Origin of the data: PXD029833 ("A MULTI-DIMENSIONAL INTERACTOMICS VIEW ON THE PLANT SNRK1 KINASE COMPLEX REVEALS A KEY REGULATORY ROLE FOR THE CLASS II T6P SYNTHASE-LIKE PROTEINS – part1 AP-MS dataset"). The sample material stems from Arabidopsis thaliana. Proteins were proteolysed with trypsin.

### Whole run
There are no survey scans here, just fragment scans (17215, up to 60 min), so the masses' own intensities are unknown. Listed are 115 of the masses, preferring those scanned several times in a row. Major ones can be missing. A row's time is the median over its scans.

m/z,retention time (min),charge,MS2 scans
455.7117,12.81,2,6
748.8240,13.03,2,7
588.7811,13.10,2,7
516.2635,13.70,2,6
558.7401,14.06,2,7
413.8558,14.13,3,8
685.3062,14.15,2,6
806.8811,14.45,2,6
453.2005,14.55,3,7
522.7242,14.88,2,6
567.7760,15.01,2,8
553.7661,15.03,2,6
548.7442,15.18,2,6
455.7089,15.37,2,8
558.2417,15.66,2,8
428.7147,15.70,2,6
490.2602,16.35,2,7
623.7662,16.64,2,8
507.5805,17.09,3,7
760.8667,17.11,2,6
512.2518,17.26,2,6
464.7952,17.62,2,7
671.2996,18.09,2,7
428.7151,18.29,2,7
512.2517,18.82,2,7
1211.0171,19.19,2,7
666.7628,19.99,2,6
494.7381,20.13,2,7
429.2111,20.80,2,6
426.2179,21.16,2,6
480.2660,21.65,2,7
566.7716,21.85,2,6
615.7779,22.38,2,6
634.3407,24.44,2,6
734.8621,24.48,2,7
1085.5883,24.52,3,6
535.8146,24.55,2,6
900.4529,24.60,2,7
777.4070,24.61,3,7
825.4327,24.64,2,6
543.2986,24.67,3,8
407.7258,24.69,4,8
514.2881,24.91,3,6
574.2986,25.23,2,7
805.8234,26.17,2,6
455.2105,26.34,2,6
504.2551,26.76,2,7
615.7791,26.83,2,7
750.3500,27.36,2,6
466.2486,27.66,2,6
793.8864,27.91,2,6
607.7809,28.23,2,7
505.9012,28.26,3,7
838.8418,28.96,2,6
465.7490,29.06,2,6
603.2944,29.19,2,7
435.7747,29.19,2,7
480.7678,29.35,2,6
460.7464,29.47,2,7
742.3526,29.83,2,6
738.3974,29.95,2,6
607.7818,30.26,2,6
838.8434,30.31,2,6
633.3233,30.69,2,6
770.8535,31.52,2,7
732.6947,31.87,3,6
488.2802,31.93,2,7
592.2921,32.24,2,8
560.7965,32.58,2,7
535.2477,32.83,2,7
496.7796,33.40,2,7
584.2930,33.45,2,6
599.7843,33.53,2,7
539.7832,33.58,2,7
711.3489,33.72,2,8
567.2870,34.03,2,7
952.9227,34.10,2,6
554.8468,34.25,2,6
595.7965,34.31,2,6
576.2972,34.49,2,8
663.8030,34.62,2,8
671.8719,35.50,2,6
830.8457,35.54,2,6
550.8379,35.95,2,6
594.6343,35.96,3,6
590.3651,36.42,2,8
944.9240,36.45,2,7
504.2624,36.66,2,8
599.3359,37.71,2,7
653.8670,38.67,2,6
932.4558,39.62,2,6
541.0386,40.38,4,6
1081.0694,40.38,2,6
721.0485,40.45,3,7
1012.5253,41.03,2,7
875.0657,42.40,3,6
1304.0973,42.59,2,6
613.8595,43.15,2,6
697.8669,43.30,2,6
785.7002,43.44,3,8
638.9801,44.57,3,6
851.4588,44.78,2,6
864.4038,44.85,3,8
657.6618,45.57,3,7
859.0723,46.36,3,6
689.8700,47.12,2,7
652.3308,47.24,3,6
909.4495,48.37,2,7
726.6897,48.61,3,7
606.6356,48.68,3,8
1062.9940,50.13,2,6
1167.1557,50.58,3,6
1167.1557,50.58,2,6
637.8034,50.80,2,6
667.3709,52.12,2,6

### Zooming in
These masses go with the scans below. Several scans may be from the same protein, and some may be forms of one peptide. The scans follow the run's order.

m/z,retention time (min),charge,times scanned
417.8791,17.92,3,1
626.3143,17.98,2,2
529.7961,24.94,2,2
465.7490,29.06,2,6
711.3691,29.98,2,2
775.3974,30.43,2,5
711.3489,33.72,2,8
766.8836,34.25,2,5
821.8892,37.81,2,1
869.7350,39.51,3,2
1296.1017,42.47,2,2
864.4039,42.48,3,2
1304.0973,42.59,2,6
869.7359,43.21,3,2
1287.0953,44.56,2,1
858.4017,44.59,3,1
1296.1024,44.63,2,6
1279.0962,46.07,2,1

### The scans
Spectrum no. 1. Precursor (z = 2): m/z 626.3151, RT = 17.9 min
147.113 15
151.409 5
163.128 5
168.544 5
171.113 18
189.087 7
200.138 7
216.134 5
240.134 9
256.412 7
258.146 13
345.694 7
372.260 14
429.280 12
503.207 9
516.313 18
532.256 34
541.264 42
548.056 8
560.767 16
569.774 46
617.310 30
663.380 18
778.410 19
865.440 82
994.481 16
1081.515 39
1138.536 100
Match: LGSESDFSGPKK
Estimated confidence: confident, 99%
Source protein: Probable alpha,alpha-trehalose-phosphate synthase [UDP-forming] 7 (TPS7, Q9LMI0)
Matched peaks: [(1138.536, "y11"), (865.440, "y8"), (569.774, "y11(2+)"), (541.264, "y10(2+)"), (1081.515, "y10"), (532.256, "y10-18(2+)"), (617.310, "precursor-18(2+)"), (778.410, "y7"), (663.380, "y6"), (171.113, "b2"), (516.313, "y5"), (560.767, "y11-18(2+)"), (994.481, "y9"), (147.113, "y1"), (372.260, "y3"), (258.146, "b3"), (429.280, "y4"), (240.134, "b3-18")]

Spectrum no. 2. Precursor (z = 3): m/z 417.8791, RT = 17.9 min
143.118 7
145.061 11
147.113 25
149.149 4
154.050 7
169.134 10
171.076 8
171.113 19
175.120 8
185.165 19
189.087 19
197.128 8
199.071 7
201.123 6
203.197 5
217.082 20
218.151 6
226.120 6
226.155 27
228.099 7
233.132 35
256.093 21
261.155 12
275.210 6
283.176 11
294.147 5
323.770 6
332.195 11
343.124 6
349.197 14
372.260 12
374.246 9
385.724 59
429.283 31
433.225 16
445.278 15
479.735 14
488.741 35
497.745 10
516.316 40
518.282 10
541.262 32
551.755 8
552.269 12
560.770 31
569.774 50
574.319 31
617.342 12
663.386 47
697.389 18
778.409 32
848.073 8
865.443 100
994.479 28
The same neutral mass as scan 1, at another charge and at about the same time. The peaks in common include scan 1's y4, y5, y6, y7, y8, y9, y10(2+) and y11(2+).
Match: LGSESDFSGPKK
Estimated confidence: confident, 99%
Source protein: Probable alpha,alpha-trehalose-phosphate synthase [UDP-forming] 7 (TPS7, Q9LMI0)
Matched peaks: [(865.443, "y8"), (569.774, "y11(2+)"), (663.386, "y6"), (516.316, "y5"), (488.741, "y9-18(2+)"), (541.262, "y10(2+)"), (778.409, "y7"), (429.283, "y4"), (560.770, "y11-18(2+)"), (994.479, "y9"), (226.155, "internal PK"), (147.113, "y1"), (217.082, "internal SE"), (189.087, "internal SE-28"), (171.113, "b2"), (433.225, "y8(2+)"), (372.260, "y3"), (145.061, "internal GS"), (332.195, "y6(2+)"), (283.176, "internal GPK"), (497.745, "y9(2+)"), (199.071, "internal SE-18"), (143.118, "a2"), (275.210, "y2")]

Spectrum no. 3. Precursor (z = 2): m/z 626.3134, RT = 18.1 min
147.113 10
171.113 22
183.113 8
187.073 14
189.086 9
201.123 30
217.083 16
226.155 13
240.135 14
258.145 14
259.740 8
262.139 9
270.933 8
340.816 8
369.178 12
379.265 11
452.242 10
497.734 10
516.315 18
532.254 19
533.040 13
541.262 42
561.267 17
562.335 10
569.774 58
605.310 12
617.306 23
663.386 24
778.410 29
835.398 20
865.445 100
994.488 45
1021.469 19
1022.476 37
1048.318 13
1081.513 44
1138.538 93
The same neutral mass as scan 2, at another charge and at about the same time. Shared peaks include that scan's y1, y5, y6, y7, y8, y9, y10(2+) and y11(2+).
Match: LGSESDFSGPKK
Estimated confidence: confident, 99%
Source protein: Probable alpha,alpha-trehalose-phosphate synthase [UDP-forming] 7 (TPS7, Q9LMI0)
Matched peaks: [(865.445, "y8"), (1138.538, "y11"), (569.774, "y11(2+)"), (994.488, "y9"), (1081.513, "y10"), (541.262, "y10(2+)"), (778.410, "y7"), (663.386, "y6"), (617.306, "precursor-18(2+)"), (171.113, "b2"), (532.254, "y10-18(2+)"), (516.315, "y5"), (217.083, "internal SE"), (240.135, "b3-18"), (258.145, "b3"), (226.155, "internal PK"), (369.178, "b4-18"), (147.113, "y1"), (189.086, "internal SE-28")]

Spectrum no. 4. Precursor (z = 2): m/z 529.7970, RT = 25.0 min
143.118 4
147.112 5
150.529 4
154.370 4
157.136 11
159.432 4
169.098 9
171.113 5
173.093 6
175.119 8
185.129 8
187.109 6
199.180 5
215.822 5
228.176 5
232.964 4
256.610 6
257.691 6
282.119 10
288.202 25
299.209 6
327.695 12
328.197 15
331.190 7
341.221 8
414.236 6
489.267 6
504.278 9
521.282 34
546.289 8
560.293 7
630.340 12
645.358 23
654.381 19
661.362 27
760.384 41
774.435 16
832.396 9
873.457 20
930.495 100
Match: KGIDVEEIR
Estimated confidence: confident, 99%
Source protein: Probable alpha,alpha-trehalose-phosphate synthase [UDP-forming] 7 (TPS7, Q9LMI0)
Matched peaks: [(930.495, "y8"), (760.384, "y6"), (521.282, "precursor-17(2+)"), (288.202, "y2"), (645.358, "y5"), (873.457, "y7"), (169.098, "b2-17"), (175.119, "y1"), (546.289, "y4"), (414.236, "b4"), (299.209, "b3"), (171.113, "internal GI"), (143.118, "internal GI-28")]

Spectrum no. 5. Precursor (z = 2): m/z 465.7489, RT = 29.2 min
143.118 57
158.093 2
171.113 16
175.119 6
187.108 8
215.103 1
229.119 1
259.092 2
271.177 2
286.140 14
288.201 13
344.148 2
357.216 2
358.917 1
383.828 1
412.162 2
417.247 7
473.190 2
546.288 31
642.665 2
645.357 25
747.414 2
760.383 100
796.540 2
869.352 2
Relative to scan 4, this peptide measures about 128.10 Da lighter. Shared peaks include that scan's y1, y2, y4, y5 and y6. Shifted by that mass: that scan's b3 to 171.113 (b2 here), b4 to 286.140 (b3 here).
Match: GIDVEEIR
Estimated confidence: confident, 99%
Source protein: Probable alpha,alpha-trehalose-phosphate synthase [UDP-forming] 7 (TPS7, Q9LMI0)
Matched peaks: [(760.383, "y6"), (143.118, "a2"), (546.288, "y4"), (645.357, "y5"), (171.113, "b2"), (286.140, "b3"), (288.201, "y2"), (187.108, "internal DV-28"), (417.247, "y3"), (175.119, "y1"), (259.092, "internal EE"), (271.177, "y2-17"), (473.190, "internal DVEE"), (158.093, "y1-17"), (344.148, "internal DVE"), (229.119, "internal ID"), (215.103, "internal DV")]

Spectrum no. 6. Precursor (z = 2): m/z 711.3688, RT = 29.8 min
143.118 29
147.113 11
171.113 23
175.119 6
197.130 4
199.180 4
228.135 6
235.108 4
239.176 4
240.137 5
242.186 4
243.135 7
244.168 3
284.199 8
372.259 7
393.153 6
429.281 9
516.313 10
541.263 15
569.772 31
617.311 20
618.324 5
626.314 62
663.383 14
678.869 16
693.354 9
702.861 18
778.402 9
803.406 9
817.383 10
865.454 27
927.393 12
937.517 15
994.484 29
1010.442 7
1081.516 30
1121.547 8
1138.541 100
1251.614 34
Against scan 1, the neutral mass is about 170.11 Da heavier. Recurring here: scan 1's y6, y7, y8, y9, y10, y10(2+), y11 and y11(2+).
Match: GLLGSESDFSGPKK
Estimated confidence: confident, 99%
Source protein: Probable alpha,alpha-trehalose-phosphate synthase [UDP-forming] 7 (TPS7, Q9LMI0)
Matched peaks: [(1138.541, "y11"), (626.314, "y12(2+)"), (1251.614, "y12"), (569.772, "y11(2+)"), (1081.516, "y10"), (143.118, "a2"), (994.484, "y9"), (865.454, "y8"), (171.113, "b2"), (617.311, "y12-18(2+)"), (702.861, "precursor-17(2+)"), (541.263, "y10(2+)"), (663.383, "y6"), (147.113, "y1"), (516.313, "y5"), (778.402, "y7"), (429.281, "y4"), (284.199, "b3"), (372.259, "y3"), (235.108, "internal FS")]

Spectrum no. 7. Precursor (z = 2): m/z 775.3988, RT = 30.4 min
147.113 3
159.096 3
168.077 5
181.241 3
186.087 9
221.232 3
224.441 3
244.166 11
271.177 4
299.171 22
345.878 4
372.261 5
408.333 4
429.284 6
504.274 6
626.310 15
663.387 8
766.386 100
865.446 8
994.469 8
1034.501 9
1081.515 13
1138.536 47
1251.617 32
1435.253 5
Relative to scan 6, the neutral mass is about 128.06 Da heavier. Shared peaks include that scan's y4, y6, y8, y9, y10, y11, y12 and y12(2+). Shifted by that mass: that scan's b2 to 299.171 (b3 here).
Match: QGLLGSESDFSGPKK
Estimated confidence: confident, 99%
Source protein: Probable alpha,alpha-trehalose-phosphate synthase [UDP-forming] 7 (TPS7, Q9LMI0)
Matched peaks: [(766.386, "precursor-18(2+)"), (1138.536, "y11"), (1251.617, "y12"), (299.171, "b3"), (626.310, "y12(2+)"), (1081.515, "y10"), (186.087, "b2"), (865.446, "y8"), (663.387, "y6"), (994.469, "y9"), (429.284, "y4"), (168.077, "b2-18"), (372.261, "y3"), (271.177, "a3"), (147.113, "y1")]

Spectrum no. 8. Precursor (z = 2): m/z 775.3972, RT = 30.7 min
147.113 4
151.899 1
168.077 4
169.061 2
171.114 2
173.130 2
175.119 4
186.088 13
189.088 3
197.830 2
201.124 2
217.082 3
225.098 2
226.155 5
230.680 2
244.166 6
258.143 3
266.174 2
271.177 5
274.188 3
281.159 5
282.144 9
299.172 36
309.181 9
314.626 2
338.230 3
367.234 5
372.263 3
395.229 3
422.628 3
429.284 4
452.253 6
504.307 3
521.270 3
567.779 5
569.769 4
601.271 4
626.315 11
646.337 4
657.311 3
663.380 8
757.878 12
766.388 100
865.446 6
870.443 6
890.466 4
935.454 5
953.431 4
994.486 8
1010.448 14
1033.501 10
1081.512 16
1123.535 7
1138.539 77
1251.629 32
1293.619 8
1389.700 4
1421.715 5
The same precursor as scan 7 and at about the same time. Recurring here: that scan's y4, y6, y8, y9, y10, y11, y12 and y12(2+).
Match: QGLLGSESDFSGPKK
Estimated confidence: probable, 95%
Source protein: Probable alpha,alpha-trehalose-phosphate synthase [UDP-forming] 7 (TPS7, Q9LMI0)
Matched peaks: [(766.388, "precursor-18(2+)"), (1138.539, "y11"), (299.172, "b3"), (1251.629, "y12"), (1081.512, "y10"), (186.088, "b2"), (626.315, "y12(2+)"), (282.144, "b3-17"), (663.380, "y6"), (994.486, "y9"), (452.253, "b5-17"), (865.446, "y8"), (226.155, "internal PK"), (1421.715, "y14"), (271.177, "a3"), (281.159, "b3-18"), (168.077, "b2-18"), (429.284, "y4"), (569.769, "y11(2+)"), (147.113, "y1"), (217.082, "internal SE"), (258.143, "internal LGS"), (395.229, "b4-17"), (372.263, "y3"), (189.088, "internal SE-28"), (169.061, "b2-17"), (171.114, "internal GL")]

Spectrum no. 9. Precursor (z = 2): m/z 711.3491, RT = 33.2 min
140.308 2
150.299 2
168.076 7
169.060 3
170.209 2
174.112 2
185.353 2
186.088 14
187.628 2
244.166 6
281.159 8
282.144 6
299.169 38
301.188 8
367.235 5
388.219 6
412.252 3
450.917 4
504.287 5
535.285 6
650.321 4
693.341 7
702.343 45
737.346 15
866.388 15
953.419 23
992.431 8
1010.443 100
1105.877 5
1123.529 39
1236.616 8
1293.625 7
Compared with scan 8, the neutral mass is about 128.10 Da lighter. Recurring here: that scan's b2 and b3. Shifted by that mass: that scan's y3 to 244.166 (y2 here), y4 to 301.188 (y3 here), y6 to 535.285 (y5 here), y8 to 737.346 (y7 here), y9 to 866.388 (y8 here).
Match: QGLLGSESDFSGPK
Estimated confidence: confident, 99%
Source protein: Probable alpha,alpha-trehalose-phosphate synthase [UDP-forming] 7 (TPS7, Q9LMI0)
Matched peaks: [(1010.443, "y10"), (702.343, "precursor-18(2+)"), (1123.529, "y11"), (299.169, "b3"), (953.419, "y9"), (737.346, "y7"), (866.388, "y8"), (186.088, "b2"), (992.431, "y10-18"), (301.188, "y3"), (281.159, "b3-18"), (1236.616, "y12"), (168.076, "b2-18"), (1293.625, "y13"), (535.285, "y5"), (388.219, "y4"), (282.144, "b3-17"), (244.166, "y2"), (650.321, "y6"), (412.252, "b4"), (169.060, "b2-17")]

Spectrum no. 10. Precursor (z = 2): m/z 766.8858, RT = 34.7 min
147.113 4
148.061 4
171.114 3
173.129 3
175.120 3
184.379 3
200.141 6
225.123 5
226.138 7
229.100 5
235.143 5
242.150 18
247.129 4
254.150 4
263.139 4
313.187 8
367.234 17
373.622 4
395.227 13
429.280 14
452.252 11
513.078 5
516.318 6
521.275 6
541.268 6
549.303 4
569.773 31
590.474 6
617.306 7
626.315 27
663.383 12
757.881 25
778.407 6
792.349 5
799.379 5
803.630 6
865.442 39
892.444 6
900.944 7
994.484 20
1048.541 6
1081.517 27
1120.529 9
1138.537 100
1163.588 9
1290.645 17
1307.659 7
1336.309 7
Relative to scan 8, this peptide measures about 17.02 Da lighter. Shared peaks include that scan's y4, y6, y8, y9, y10, y11, y11(2+) and y12(2+).
Match: (-17.03)-QGLLGSESDFSGPKK
Estimated confidence: confident, 99%
Source protein: Probable alpha,alpha-trehalose-phosphate synthase [UDP-forming] 7 (TPS7, Q9LMI0)
Matched peaks: [(1138.537, "y11"), (865.442, "y8"), (569.773, "y11(2+)"), (1081.517, "y10"), (626.315, "y12(2+)"), (757.881, "precursor-18(2+)"), (994.484, "y9"), (367.234, "a4"), (429.280, "y4"), (395.227, "b4"), (663.383, "y6"), (452.252, "b5"), (1120.529, "y11-18"), (617.306, "y12-18(2+)"), (521.275, "b6-18"), (778.407, "y7"), (516.318, "y5"), (147.113, "y1"), (254.150, "a3"), (171.114, "internal GL")]

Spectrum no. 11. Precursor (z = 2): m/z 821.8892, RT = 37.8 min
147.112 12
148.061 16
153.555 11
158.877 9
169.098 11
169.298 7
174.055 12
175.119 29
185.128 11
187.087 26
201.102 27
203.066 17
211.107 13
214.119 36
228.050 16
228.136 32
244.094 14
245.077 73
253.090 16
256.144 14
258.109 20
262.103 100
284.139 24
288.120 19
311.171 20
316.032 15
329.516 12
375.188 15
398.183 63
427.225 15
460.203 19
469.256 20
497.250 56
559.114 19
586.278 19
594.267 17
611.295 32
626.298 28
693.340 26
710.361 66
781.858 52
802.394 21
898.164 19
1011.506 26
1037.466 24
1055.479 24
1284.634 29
Match: VNPWNVEATGEALNE
Estimated confidence: confident, 99%
Source protein: Probable alpha,alpha-trehalose-phosphate synthase [UDP-forming] 7 (TPS7, Q9LMI0)
Matched peaks: [(262.103, "y2"), (245.077, "y2-17"), (710.361, "b6"), (398.183, "internal NPW"), (497.250, "b4"), (214.119, "b2"), (611.295, "b5"), (228.136, "internal LN"), (626.298, "internal PWNVE"), (693.340, "b6-17"), (284.139, "internal PW"), (469.256, "a4"), (311.171, "b3"), (258.109, "internal GEA"), (288.120, "internal TGE"), (594.267, "b5-17"), (148.061, "y1"), (375.188, "y3"), (244.094, "y2-18"), (256.144, "internal PW-28"), (185.128, "internal AL")]

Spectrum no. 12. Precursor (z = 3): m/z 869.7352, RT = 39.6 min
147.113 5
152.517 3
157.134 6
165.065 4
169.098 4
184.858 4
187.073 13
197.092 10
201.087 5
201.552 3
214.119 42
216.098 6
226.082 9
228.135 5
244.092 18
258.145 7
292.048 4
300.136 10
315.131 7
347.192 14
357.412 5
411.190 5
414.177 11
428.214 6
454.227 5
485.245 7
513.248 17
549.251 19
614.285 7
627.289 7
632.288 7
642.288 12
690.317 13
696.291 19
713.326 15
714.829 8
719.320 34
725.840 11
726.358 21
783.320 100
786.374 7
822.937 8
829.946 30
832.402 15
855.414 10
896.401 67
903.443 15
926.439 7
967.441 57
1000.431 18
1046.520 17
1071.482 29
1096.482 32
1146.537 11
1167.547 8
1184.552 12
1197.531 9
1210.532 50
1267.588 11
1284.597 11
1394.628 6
Match: VNPW(+15.99)NVEATGEALNEALSM(+15.99)SDAEK
Estimated confidence: likely, 70%
Also possible: VNP(+15.99)WNVEATGEALNEALSM(+15.99)SDAEK - unlikely, 5%; none of these - unlikely, 25%
Same sequence; the site is what is uncertain.
Source protein: Probable alpha,alpha-trehalose-phosphate synthase [UDP-forming] 7 (TPS7, Q9LMI0), if the peptide is right
Matched peaks, taking the likeliest candidate: [(783.320, "y7"), (896.401, "y8"), (967.441, "y9"), (1210.532, "y11"), (214.119, "b2"), (719.320, "y7-64"), (1096.482, "y10"), (726.358, "b6"), (549.251, "y5"), (696.291, "y6"), (244.092, "internal NE"), (513.248, "b4"), (713.326, "internal PW(+15.99)NVEA"), (903.443, "y9-64"), (832.402, "y8-64"), (347.192, "y3"), (187.073, "internal GE"), (642.288, "internal PW(+15.99)NVE"), (414.177, "internal NPW(+15.99)"), (1284.597, "b12"), (300.136, "internal PW(+15.99)"), (197.092, "b2-17"), (1197.531, "y22(2+)"), (226.082, "internal NE-18"), (632.288, "y6-64"), (926.439, "b8"), (258.145, "y2-18"), (627.289, "b5"), (315.131, "internal NEA"), (428.214, "internal EALN"), (216.098, "internal NE-28"), (201.087, "internal EA"), (147.113, "y1"), (228.135, "internal LN")]

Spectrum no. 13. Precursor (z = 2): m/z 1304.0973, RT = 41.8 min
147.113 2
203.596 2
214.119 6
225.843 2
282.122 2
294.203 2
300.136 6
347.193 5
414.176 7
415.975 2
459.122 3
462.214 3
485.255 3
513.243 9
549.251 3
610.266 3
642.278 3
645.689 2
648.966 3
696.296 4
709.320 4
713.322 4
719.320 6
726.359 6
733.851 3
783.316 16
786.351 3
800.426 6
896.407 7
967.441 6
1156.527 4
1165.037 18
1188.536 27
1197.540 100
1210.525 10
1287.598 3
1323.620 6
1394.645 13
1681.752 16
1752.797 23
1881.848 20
Match: VNPW(+15.99)NVEATGEALNEALSM(+15.99)SDAEK
Estimated confidence: likely, 70%
Also possible: VNP(+15.99)WNVEATGEALNEALSM(+15.99)SDAEK - unlikely, 5%; none of these - unlikely, 25%
Same sequence; the site is what is uncertain.
Source protein: Probable alpha,alpha-trehalose-phosphate synthase [UDP-forming] 7 (TPS7, Q9LMI0), if the peptide is right
Matched peaks, taking the likeliest candidate: [(1197.540, "y22(2+)"), (1188.536, "y22-18(2+)"), (1752.797, "y17"), (1881.848, "y18"), (783.316, "y7"), (1681.752, "y16"), (1394.645, "y13"), (1210.525, "y11"), (513.243, "b4"), (414.176, "internal NPW(+15.99)"), (896.407, "y8"), (967.441, "y9"), (719.320, "y7-64"), (300.136, "internal PW(+15.99)"), (1323.620, "y12"), (726.359, "b6"), (214.119, "b2"), (347.193, "y3"), (696.296, "y6"), (713.322, "internal PW(+15.99)NVEA"), (549.251, "y5"), (610.266, "b5-17"), (462.214, "y4"), (147.113, "y1")]

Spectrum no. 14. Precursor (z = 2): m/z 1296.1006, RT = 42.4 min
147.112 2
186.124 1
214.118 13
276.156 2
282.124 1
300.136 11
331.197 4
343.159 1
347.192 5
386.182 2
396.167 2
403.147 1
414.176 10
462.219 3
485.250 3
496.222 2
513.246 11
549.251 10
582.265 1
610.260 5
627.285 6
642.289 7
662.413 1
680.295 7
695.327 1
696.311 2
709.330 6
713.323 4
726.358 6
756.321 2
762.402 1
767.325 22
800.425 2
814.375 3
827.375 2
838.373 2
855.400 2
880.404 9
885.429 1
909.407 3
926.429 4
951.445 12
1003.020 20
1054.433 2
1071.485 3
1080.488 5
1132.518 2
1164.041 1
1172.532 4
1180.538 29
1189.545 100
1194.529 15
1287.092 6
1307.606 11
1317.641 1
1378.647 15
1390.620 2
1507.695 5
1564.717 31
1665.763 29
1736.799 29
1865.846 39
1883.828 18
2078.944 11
Match: VNPW(+15.99)NVEATGEALNEALSMSDAEK
Estimated confidence: likely, 70%
Also possible: VNP(+15.99)WNVEATGEALNEALSMSDAEK - unlikely, 5%; none of these - unlikely, 25%
Same sequence; the site is what is uncertain.
Source protein: Probable alpha,alpha-trehalose-phosphate synthase [UDP-forming] 7 (TPS7, Q9LMI0), if the peptide is right
Matched peaks, taking the likeliest candidate: [(1189.545, "y22(2+)"), (1865.846, "y18"), (1564.717, "y15"), (1665.763, "y16"), (1180.538, "y22-18(2+)"), (1736.799, "y17"), (767.325, "y7"), (1194.529, "y11"), (1378.647, "y13"), (214.118, "b2"), (951.445, "y9"), (513.246, "b4"), (300.136, "internal PW(+15.99)"), (2078.944, "y20"), (1307.606, "y12"), (414.176, "internal NPW(+15.99)"), (549.251, "y5"), (880.404, "y8"), (642.289, "internal PW(+15.99)NVE"), (680.295, "y6"), (726.358, "b6"), (1287.092, "precursor-18(2+)"), (709.330, "b6-17"), (627.285, "b5"), (347.192, "y3"), (1080.488, "y10"), (1507.695, "y14"), (610.260, "b5-17"), (713.323, "internal PW(+15.99)NVEA"), (926.429, "b8"), (462.219, "y4"), (485.250, "a4"), (909.407, "b8-17"), (855.400, "b7"), (838.373, "b7-17"), (496.222, "b4-17"), (276.156, "y2"), (147.112, "y1"), (403.147, "internal SDAE"), (343.159, "internal NVE"), (186.124, "a2")]

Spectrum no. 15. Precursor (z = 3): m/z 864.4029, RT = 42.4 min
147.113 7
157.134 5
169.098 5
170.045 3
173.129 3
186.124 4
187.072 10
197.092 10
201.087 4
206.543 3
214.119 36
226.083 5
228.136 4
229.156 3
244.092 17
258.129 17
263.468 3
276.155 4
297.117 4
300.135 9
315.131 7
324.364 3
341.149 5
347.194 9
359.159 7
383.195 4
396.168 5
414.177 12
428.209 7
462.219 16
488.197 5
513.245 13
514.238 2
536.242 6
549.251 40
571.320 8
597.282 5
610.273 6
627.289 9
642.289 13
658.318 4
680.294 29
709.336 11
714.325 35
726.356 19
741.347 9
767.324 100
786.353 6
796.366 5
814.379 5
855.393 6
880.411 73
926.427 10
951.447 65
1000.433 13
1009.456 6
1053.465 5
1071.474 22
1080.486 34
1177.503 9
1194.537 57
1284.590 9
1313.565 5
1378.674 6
Match: VNPW(+15.99)NVEATGEALNEALSMSDAEK
Estimated confidence: likely, 70%
Also possible: VNP(+15.99)WNVEATGEALNEALSMSDAEK - unlikely, 5%; none of these - unlikely, 25%
Same sequence; the site is what is uncertain.
Source protein: Probable alpha,alpha-trehalose-phosphate synthase [UDP-forming] 7 (TPS7, Q9LMI0), if the peptide is right
Matched peaks, taking the likeliest candidate: [(767.324, "y7"), (880.411, "y8"), (951.447, "y9"), (1194.537, "y11"), (549.251, "y5"), (214.119, "b2"), (1080.486, "y10"), (680.294, "y6"), (726.356, "b6"), (244.092, "internal NE"), (462.219, "y4"), (642.289, "internal PW(+15.99)NVE"), (513.245, "b4"), (414.177, "internal NPW(+15.99)"), (709.336, "b6-17"), (187.072, "internal GE"), (197.092, "b2-17"), (926.427, "b8"), (347.194, "y3"), (300.135, "internal PW(+15.99)"), (1284.590, "b12"), (1177.503, "y11-17"), (627.289, "b5"), (315.131, "internal NEA"), (359.159, "internal EATG"), (147.113, "y1"), (855.393, "b7"), (226.083, "internal NE-18"), (201.087, "internal EA"), (228.136, "internal LN"), (276.155, "y2"), (186.124, "a2"), (297.117, "internal NEA-18")]

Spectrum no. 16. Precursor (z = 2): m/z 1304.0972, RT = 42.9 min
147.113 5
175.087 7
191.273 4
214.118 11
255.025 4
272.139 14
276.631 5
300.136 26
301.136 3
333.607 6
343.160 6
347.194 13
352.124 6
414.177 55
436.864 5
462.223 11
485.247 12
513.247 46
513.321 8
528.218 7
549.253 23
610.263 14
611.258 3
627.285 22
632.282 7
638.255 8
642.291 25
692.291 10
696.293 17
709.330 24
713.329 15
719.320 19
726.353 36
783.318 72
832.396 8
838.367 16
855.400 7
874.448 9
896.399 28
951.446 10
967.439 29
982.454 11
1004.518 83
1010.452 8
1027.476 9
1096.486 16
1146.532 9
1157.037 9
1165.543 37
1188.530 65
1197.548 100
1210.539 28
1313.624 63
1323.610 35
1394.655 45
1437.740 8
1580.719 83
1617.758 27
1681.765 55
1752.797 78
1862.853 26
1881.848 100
Match: VNPW(+15.99)NVEATGEALNEALSM(+15.99)SDAEK
Estimated confidence: likely, 70%
Also possible: VNP(+15.99)WNVEATGEALNEALSM(+15.99)SDAEK - unlikely, 5%; none of these - unlikely, 25%
Same sequence; the site is what is uncertain.
Source protein: Probable alpha,alpha-trehalose-phosphate synthase [UDP-forming] 7 (TPS7, Q9LMI0), if the peptide is right
Matched peaks, taking the likeliest candidate: [(1197.548, "y22(2+)"), (1881.848, "y18"), (1580.719, "y15"), (1752.797, "y17"), (783.318, "y7"), (1188.530, "y22-18(2+)"), (414.177, "internal NPW(+15.99)"), (1681.765, "y16"), (513.247, "b4"), (1394.655, "y13"), (1165.543, "y22-64(2+)"), (726.353, "b6"), (1323.610, "y12"), (967.439, "y9"), (1210.539, "y11"), (896.399, "y8"), (1617.758, "y16-64"), (300.136, "internal PW(+15.99)"), (642.291, "internal PW(+15.99)NVE"), (709.330, "b6-17"), (549.253, "y5"), (627.285, "b5"), (719.320, "y7-64"), (696.293, "y6"), (838.367, "b7-17"), (1096.486, "y10"), (713.329, "internal PW(+15.99)NVEA"), (272.139, "internal PW(+15.99)-28"), (610.263, "b5-17"), (347.194, "y3"), (462.223, "y4"), (214.118, "b2"), (982.454, "y19-17(2+)"), (1146.532, "y11-64"), (1027.476, "b9"), (1010.452, "b9-17"), (855.400, "b7"), (528.218, "internal NPW(+15.99)N"), (343.160, "internal NVE"), (147.113, "y1")]

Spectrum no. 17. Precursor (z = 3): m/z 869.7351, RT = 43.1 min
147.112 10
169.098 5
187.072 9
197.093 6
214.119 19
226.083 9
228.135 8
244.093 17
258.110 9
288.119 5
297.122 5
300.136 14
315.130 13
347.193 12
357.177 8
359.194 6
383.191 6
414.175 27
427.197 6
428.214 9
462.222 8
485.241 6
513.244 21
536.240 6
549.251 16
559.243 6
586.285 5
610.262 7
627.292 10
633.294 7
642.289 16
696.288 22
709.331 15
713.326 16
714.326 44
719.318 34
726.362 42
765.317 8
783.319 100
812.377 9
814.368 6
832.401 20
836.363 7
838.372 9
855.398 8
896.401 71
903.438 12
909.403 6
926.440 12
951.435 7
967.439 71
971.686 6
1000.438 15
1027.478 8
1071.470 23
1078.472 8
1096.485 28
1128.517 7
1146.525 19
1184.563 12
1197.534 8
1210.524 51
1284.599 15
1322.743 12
Match: VNPW(+15.99)NVEATGEALNEALSM(+15.99)SDAEK
Estimated confidence: likely, 70%
Also possible: VNP(+15.99)WNVEATGEALNEALSM(+15.99)SDAEK - unlikely, 5%; none of these - unlikely, 25%
Same sequence; the site is what is uncertain.
Source protein: Probable alpha,alpha-trehalose-phosphate synthase [UDP-forming] 7 (TPS7, Q9LMI0), if the peptide is right
Matched peaks, taking the likeliest candidate: [(783.319, "y7"), (896.401, "y8"), (967.439, "y9"), (1210.524, "y11"), (726.362, "b6"), (719.318, "y7-64"), (1096.485, "y10"), (414.175, "internal NPW(+15.99)"), (696.288, "y6"), (513.244, "b4"), (832.401, "y8-64"), (1146.525, "y11-64"), (214.119, "b2"), (244.093, "internal NE"), (713.326, "internal PW(+15.99)NVEA"), (549.251, "y5"), (642.289, "internal PW(+15.99)NVE"), (1284.599, "b12"), (709.331, "b6-17"), (300.136, "internal PW(+15.99)"), (315.130, "internal NEA"), (926.440, "b8"), (347.193, "y3"), (903.438, "y9-64"), (627.292, "b5"), (147.112, "y1"), (258.110, "internal GEA"), (838.372, "b7-17"), (187.072, "internal GE"), (428.214, "internal EALN"), (226.083, "internal NE-18"), (1197.534, "y22(2+)"), (1027.478, "b9"), (462.222, "y4"), (855.398, "b7"), (1078.472, "y10-18"), (228.135, "internal LN"), (357.177, "internal LNE"), (765.317, "y7-18"), (610.262, "b5-17"), (197.093, "b2-17"), (909.403, "b8-17"), (288.119, "internal TGE")]

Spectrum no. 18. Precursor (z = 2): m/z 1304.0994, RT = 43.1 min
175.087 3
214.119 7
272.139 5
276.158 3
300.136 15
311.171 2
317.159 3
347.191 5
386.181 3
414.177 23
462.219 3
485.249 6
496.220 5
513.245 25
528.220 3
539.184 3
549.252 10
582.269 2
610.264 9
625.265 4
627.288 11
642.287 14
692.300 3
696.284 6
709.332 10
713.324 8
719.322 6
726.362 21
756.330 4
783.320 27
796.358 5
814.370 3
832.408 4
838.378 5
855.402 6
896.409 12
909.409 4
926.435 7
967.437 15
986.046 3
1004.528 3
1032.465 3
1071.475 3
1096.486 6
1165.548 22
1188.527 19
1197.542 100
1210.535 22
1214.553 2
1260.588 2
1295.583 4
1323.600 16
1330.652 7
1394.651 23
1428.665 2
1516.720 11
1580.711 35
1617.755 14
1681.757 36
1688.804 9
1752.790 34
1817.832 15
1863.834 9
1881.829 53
Match: VNPW(+15.99)NVEATGEALNEALSM(+15.99)SDAEK
Estimated confidence: likely, 75%
Also possible: none of these - unlikely, 25%
Source protein: Probable alpha,alpha-trehalose-phosphate synthase [UDP-forming] 7 (TPS7, Q9LMI0), if the peptide is right
Matched peaks: [(1197.542, "y22(2+)"), (1881.829, "y18"), (1681.757, "y16"), (1580.711, "y15"), (1752.790, "y17"), (783.320, "y7"), (513.245, "b4"), (414.177, "internal NPW(+15.99)"), (1394.651, "y13"), (1165.548, "y22-64(2+)"), (1210.535, "y11"), (726.362, "b6"), (1188.527, "y22-18(2+)"), (1323.600, "y12"), (1817.832, "y18-64"), (300.136, "internal PW(+15.99)"), (967.437, "y9"), (1617.755, "y16-64"), (642.287, "internal PW(+15.99)NVE"), (896.409, "y8"), (627.288, "b5"), (1516.720, "y15-64"), (709.332, "b6-17"), (549.252, "y5"), (1863.834, "y18-18"), (610.264, "b5-17"), (1688.804, "y17-64"), (713.324, "internal PW(+15.99)NVEA"), (1330.652, "y13-64"), (926.435, "b8"), (214.119, "b2"), (1096.486, "y10"), (719.322, "y7-64"), (485.249, "a4"), (696.284, "y6"), (855.402, "b7"), (347.191, "y3"), (496.220, "b4-17"), (838.378, "b7-17"), (272.139, "internal PW(+15.99)-28"), (832.408, "y8-64"), (1295.583, "precursor-17(2+)"), (909.409, "b8-17"), (462.219, "y4"), (528.220, "internal NPW(+15.99)N"), (276.158, "y2"), (311.171, "b3")]

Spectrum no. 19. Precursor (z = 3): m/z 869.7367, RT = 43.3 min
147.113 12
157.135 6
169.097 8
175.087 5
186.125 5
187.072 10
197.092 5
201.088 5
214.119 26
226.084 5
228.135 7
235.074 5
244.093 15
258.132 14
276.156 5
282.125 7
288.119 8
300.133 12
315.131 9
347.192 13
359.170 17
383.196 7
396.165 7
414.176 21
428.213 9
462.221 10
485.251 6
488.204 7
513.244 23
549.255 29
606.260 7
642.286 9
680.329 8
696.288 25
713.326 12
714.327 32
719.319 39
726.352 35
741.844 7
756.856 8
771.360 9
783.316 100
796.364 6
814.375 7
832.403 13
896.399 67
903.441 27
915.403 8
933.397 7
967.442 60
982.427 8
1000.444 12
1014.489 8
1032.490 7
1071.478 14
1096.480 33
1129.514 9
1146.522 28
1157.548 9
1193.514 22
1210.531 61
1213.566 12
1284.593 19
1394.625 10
Match: VNPW(+15.99)NVEATGEALNEALSM(+15.99)SDAEK
Estimated confidence: likely, 70%
Also possible: VNP(+15.99)WNVEATGEALNEALSM(+15.99)SDAEK - unlikely, 5%; none of these - unlikely, 25%
Same sequence; the site is what is uncertain.
Source protein: Probable alpha,alpha-trehalose-phosphate synthase [UDP-forming] 7 (TPS7, Q9LMI0), if the peptide is right
Matched peaks, taking the likeliest candidate: [(783.316, "y7"), (896.399, "y8"), (1210.531, "y11"), (967.442, "y9"), (719.319, "y7-64"), (726.352, "b6"), (1096.480, "y10"), (549.255, "y5"), (1146.522, "y11-64"), (903.441, "y9-64"), (214.119, "b2"), (696.288, "y6"), (513.244, "b4"), (1193.514, "y11-17"), (414.176, "internal NPW(+15.99)"), (1284.593, "b12"), (244.093, "internal NE"), (347.192, "y3"), (832.403, "y8-64"), (147.113, "y1"), (300.133, "internal PW(+15.99)"), (1213.566, "b11"), (713.326, "internal PW(+15.99)NVEA"), (1394.625, "y13"), (462.221, "y4"), (187.072, "internal GE"), (315.131, "internal NEA"), (642.286, "internal PW(+15.99)NVE"), (428.213, "internal EALN"), (982.427, "y19-17(2+)"), (288.119, "internal TGE"), (1032.490, "y10-64"), (228.135, "internal LN"), (485.251, "a4"), (235.074, "internal SM(+15.99)"), (276.156, "y2"), (201.088, "internal EA"), (186.125, "a2"), (226.084, "internal NE-18"), (197.092, "b2-17")]

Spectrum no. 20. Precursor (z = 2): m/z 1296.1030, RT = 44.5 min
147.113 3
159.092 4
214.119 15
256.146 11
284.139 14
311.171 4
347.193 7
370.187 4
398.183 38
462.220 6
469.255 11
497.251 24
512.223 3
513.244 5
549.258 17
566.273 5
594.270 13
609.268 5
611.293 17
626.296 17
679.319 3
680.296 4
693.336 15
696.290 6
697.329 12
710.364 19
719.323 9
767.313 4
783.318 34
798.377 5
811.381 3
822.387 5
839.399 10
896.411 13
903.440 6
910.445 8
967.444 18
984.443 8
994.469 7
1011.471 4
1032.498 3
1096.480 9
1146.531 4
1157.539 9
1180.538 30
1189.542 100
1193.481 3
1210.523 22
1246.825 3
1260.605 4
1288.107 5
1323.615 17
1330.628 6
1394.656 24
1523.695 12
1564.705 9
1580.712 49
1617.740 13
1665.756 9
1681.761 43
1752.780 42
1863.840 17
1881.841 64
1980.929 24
Compared with scan 11, the neutral mass is about 948.43 Da heavier. Recurring here: that scan's b2, b3, b4, b5 and b6. Moved by the same mass: scan 11's y1 to 1096.480 (y10 here), y2 to 1210.523 (y11 here), y3 to 1323.615 (y12 here).
Match: VNPWNVEATGEALNEALSM(+15.99)SDAEK
Estimated confidence: confident, 99%
Source protein: Probable alpha,alpha-trehalose-phosphate synthase [UDP-forming] 7 (TPS7, Q9LMI0)
Matched peaks: [(1189.542, "y22(2+)"), (1881.841, "y18"), (1580.712, "y15"), (1681.761, "y16"), (1752.780, "y17"), (398.183, "internal NPW"), (783.318, "y7"), (1180.538, "b11-17"), (1980.929, "y19"), (1394.656, "y13"), (497.251, "b4"), (1210.523, "y11"), (710.364, "b6"), (967.444, "y9"), (549.258, "y5"), (611.293, "b5"), (1323.615, "y12"), (1863.840, "y18-18"), (626.296, "internal PWNVE"), (693.336, "b6-17"), (214.119, "b2"), (284.139, "internal PW"), (896.411, "y8"), (594.270, "b5-17"), (697.329, "internal PWNVEA"), (1523.695, "y14"), (256.146, "internal PW-28"), (469.255, "a4"), (839.399, "b7"), (1157.539, "y22-64(2+)"), (719.323, "y7-64"), (1096.480, "y10"), (910.445, "b8"), (994.469, "b9-17"), (347.193, "y3"), (903.440, "y9-64"), (462.220, "y4"), (696.290, "y6"), (822.387, "b7-17"), (1146.531, "y11-64"), (159.092, "immonium W"), (311.171, "b3"), (147.113, "y1"), (512.223, "internal NPWN")]

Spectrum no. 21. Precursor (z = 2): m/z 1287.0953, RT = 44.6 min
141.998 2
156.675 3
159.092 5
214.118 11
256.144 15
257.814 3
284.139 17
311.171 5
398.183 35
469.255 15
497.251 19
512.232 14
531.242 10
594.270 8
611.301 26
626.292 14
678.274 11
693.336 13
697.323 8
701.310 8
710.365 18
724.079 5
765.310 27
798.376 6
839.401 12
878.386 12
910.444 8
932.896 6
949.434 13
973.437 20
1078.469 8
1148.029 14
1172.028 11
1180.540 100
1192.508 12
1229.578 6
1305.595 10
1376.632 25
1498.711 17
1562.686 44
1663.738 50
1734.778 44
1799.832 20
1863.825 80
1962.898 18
Relative to scan 20, the neutral mass is about 18.02 Da lighter. Shared peaks include scan 20's b2, b3, b4, b5, b6, b7 and b8. Shifted by that mass: scan 20's y5 to 531.242, y6 to 678.274, y7 to 765.310, y8 to 878.386, y9 to 949.434.
Match: VNPWNVEATGEALNEALSM(+15.99)SD(-18.01)AEK
Estimated confidence: possible, 50%
Also possible: VNPWNVEATGEALNEALSM(+15.99)S(-18.01)DAEK - unlikely, 20%; VNPWNVEATGEALNEALSM(+15.99)SDAE(-18.01)K - unlikely, 15%
Same sequence; the site is what is uncertain.
Source protein: Probable alpha,alpha-trehalose-phosphate synthase [UDP-forming] 7 (TPS7, Q9LMI0)
Matched peaks, taking the likeliest candidate: [(1180.540, "y22(2+)"), (1863.825, "y18"), (1663.738, "y16"), (1734.778, "y17"), (1562.686, "y15"), (398.183, "internal NPW"), (765.310, "y7"), (611.301, "b5"), (1376.632, "y13"), (973.437, "y19-17(2+)"), (1799.832, "y18-64"), (497.251, "b4"), (710.365, "b6"), (1962.898, "y19"), (284.139, "internal PW"), (256.144, "internal PW-28"), (469.255, "a4"), (626.292, "internal PWNVE"), (693.336, "b6-17"), (949.434, "y9"), (839.401, "b7"), (878.386, "y8"), (1192.508, "y11"), (214.118, "b2"), (1172.028, "y22-17(2+)"), (678.274, "y6"), (1305.595, "y12"), (531.242, "y5"), (910.444, "b8"), (594.270, "b5-17"), (701.310, "y7-64"), (1078.469, "y10"), (159.092, "immonium W"), (311.171, "b3")]

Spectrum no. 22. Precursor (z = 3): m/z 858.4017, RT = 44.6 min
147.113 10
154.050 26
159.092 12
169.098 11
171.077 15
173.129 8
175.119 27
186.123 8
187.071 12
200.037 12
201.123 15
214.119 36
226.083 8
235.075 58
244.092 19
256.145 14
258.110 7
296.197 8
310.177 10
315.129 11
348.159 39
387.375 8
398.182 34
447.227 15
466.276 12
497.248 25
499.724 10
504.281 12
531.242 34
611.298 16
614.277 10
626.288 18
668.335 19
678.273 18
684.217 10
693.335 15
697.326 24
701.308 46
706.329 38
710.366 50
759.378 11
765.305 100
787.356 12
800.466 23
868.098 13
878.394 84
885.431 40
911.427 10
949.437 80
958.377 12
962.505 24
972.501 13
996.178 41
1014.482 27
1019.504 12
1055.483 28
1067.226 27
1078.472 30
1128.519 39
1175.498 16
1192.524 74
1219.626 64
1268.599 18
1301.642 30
Relative to scan 20, this peptide measures about 18.01 Da lighter. Recurring here: that scan's b2, b4, b5, b6 and y1. Moved by the same mass: that scan's y5 to 531.242, y6 to 678.273, y7 to 765.305, y8 to 878.394, y9 to 949.437.
Match: VNPWNVEATGEALNEALSM(+15.99)SD(-18.01)AEK
Estimated confidence: possible, 50%
Also possible: VNPWNVEATGEALNEALSM(+15.99)S(-18.01)DAEK - unlikely, 20%; VNPWNVEATGEALNEALSM(+15.99)SDAE(-18.01)K - unlikely, 15%
Same sequence; the site is what is uncertain.
Source protein: Probable alpha,alpha-trehalose-phosphate synthase [UDP-forming] 7 (TPS7, Q9LMI0)
Matched peaks, taking the likeliest candidate: [(765.305, "y7"), (878.394, "y8"), (949.437, "y9"), (1192.524, "y11"), (710.366, "b6"), (701.308, "y7-64"), (885.431, "y9-64"), (348.159, "internal LSM(+15.99)"), (1128.519, "y11-64"), (214.119, "b2"), (398.182, "internal NPW"), (531.242, "y5"), (1078.472, "y10"), (1014.482, "y10-64"), (497.248, "b4"), (678.273, "y6"), (1268.599, "b12"), (611.298, "b5"), (1175.498, "y11-17"), (693.335, "b6-17"), (159.092, "immonium W"), (315.129, "internal NEA"), (614.277, "y6-64"), (147.113, "y1"), (186.123, "a2"), (258.110, "internal GEA")]

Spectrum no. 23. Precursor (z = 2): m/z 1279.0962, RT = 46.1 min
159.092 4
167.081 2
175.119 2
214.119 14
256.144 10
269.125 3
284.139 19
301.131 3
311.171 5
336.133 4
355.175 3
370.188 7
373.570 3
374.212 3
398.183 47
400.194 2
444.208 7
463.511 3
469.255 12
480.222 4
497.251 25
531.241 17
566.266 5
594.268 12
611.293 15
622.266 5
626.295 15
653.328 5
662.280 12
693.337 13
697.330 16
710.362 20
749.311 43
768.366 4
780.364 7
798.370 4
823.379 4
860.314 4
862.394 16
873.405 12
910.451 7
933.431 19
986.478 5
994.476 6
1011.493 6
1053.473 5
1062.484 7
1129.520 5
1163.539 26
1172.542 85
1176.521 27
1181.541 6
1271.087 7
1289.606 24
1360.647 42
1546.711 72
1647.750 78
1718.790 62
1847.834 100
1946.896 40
Relative to scan 20, this peptide measures about 34.01 Da lighter. Recurring here: scan 20's b2, b3, b4, b5, b6 and b8. Moved by the same mass: that scan's y6 to 662.280, y7 to 749.311, y8 to 862.394, y9 to 933.431, y10 to 1062.484.
Match: VNPWNVEATGEALNEALSMSD(-18.01)AEK
Estimated confidence: likely, 65%
Also possible: VNPWNVEATGEALNEALSMSDAE(-18.01)K - unlikely, 20%; none of these - unlikely, 15%
Same sequence; the site is what is uncertain.
Source protein: Probable alpha,alpha-trehalose-phosphate synthase [UDP-forming] 7 (TPS7, Q9LMI0)
Matched peaks, taking the likeliest candidate: [(1847.834, "y18"), (1172.542, "y22(2+)"), (1647.750, "y16"), (1546.711, "y15"), (1718.790, "y17"), (398.183, "internal NPW"), (749.311, "y7"), (1360.647, "y13"), (1946.896, "y19"), (1176.521, "y11"), (1163.539, "y22-18(2+)"), (497.251, "b4"), (1289.606, "y12"), (710.362, "b6"), (284.139, "internal PW"), (933.431, "y9"), (531.241, "y5"), (862.394, "y8"), (697.330, "internal PWNVEA"), (611.293, "b5"), (626.295, "internal PWNVE"), (214.119, "b2"), (693.337, "b6-17"), (469.255, "a4"), (662.280, "y6"), (594.268, "b5-17"), (256.144, "internal PW-28"), (444.208, "y4"), (910.451, "b8"), (1062.484, "y10"), (994.476, "b9-17"), (1011.493, "b9"), (311.171, "b3"), (480.222, "b4-17"), (159.092, "immonium W"), (301.131, "internal WN")]

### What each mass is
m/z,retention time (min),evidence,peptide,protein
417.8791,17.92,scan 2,LGSESDFSGPKK,TPS7
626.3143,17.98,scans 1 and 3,LGSESDFSGPKK,TPS7
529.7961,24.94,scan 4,KGIDVEEIR,TPS7
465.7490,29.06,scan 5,GIDVEEIR,TPS7
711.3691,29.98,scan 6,GLLGSESDFSGPKK,TPS7
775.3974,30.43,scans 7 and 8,QGLLGSESDFSGPKK,TPS7
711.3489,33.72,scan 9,QGLLGSESDFSGPK,TPS7
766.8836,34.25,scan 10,(-17.03)-QGLLGSESDFSGPKK,TPS7
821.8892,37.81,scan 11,VNPWNVEATGEALNE,TPS7
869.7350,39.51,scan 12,VNPW(+15.99)NVEATGEALNEALSM(+15.99)SDAEK (uncertain),"TPS7, if the peptide is right"
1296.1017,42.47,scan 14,VNPW(+15.99)NVEATGEALNEALSMSDAEK (uncertain),"TPS7, if the peptide is right"
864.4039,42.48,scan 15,VNPW(+15.99)NVEATGEALNEALSMSDAEK (uncertain),"TPS7, if the peptide is right"
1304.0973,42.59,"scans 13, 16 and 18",VNPW(+15.99)NVEATGEALNEALSM(+15.99)SDAEK (uncertain),"TPS7, if the peptide is right"
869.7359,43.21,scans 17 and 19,VNPW(+15.99)NVEATGEALNEALSM(+15.99)SDAEK (uncertain),"TPS7, if the peptide is right"
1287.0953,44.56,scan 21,VNPWNVEATGEALNEALSM(+15.99)SD(-18.01)AEK (site uncertain),TPS7
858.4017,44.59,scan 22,VNPWNVEATGEALNEALSM(+15.99)SD(-18.01)AEK (site uncertain),TPS7
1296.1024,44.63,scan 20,VNPWNVEATGEALNEALSM(+15.99)SDAEK,TPS7
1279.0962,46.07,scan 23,VNPWNVEATGEALNEALSMSD(-18.01)AEK (site uncertain),TPS7

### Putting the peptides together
- Scans 1, 2, 3, 4, 5, 6, 7, 8, 9, 10, 11, 20, 21, 22 and 23: 8 peptides of Probable alpha,alpha-trehalose-phosphate synthase [UDP-forming] 7 (TPS7, Q9LMI0). These scans cover residues 380-388, 453-467 and 488-511 of its 851 residues. Scans 12, 13, 14, 15, 16, 17, 18 and 19 may belong here too.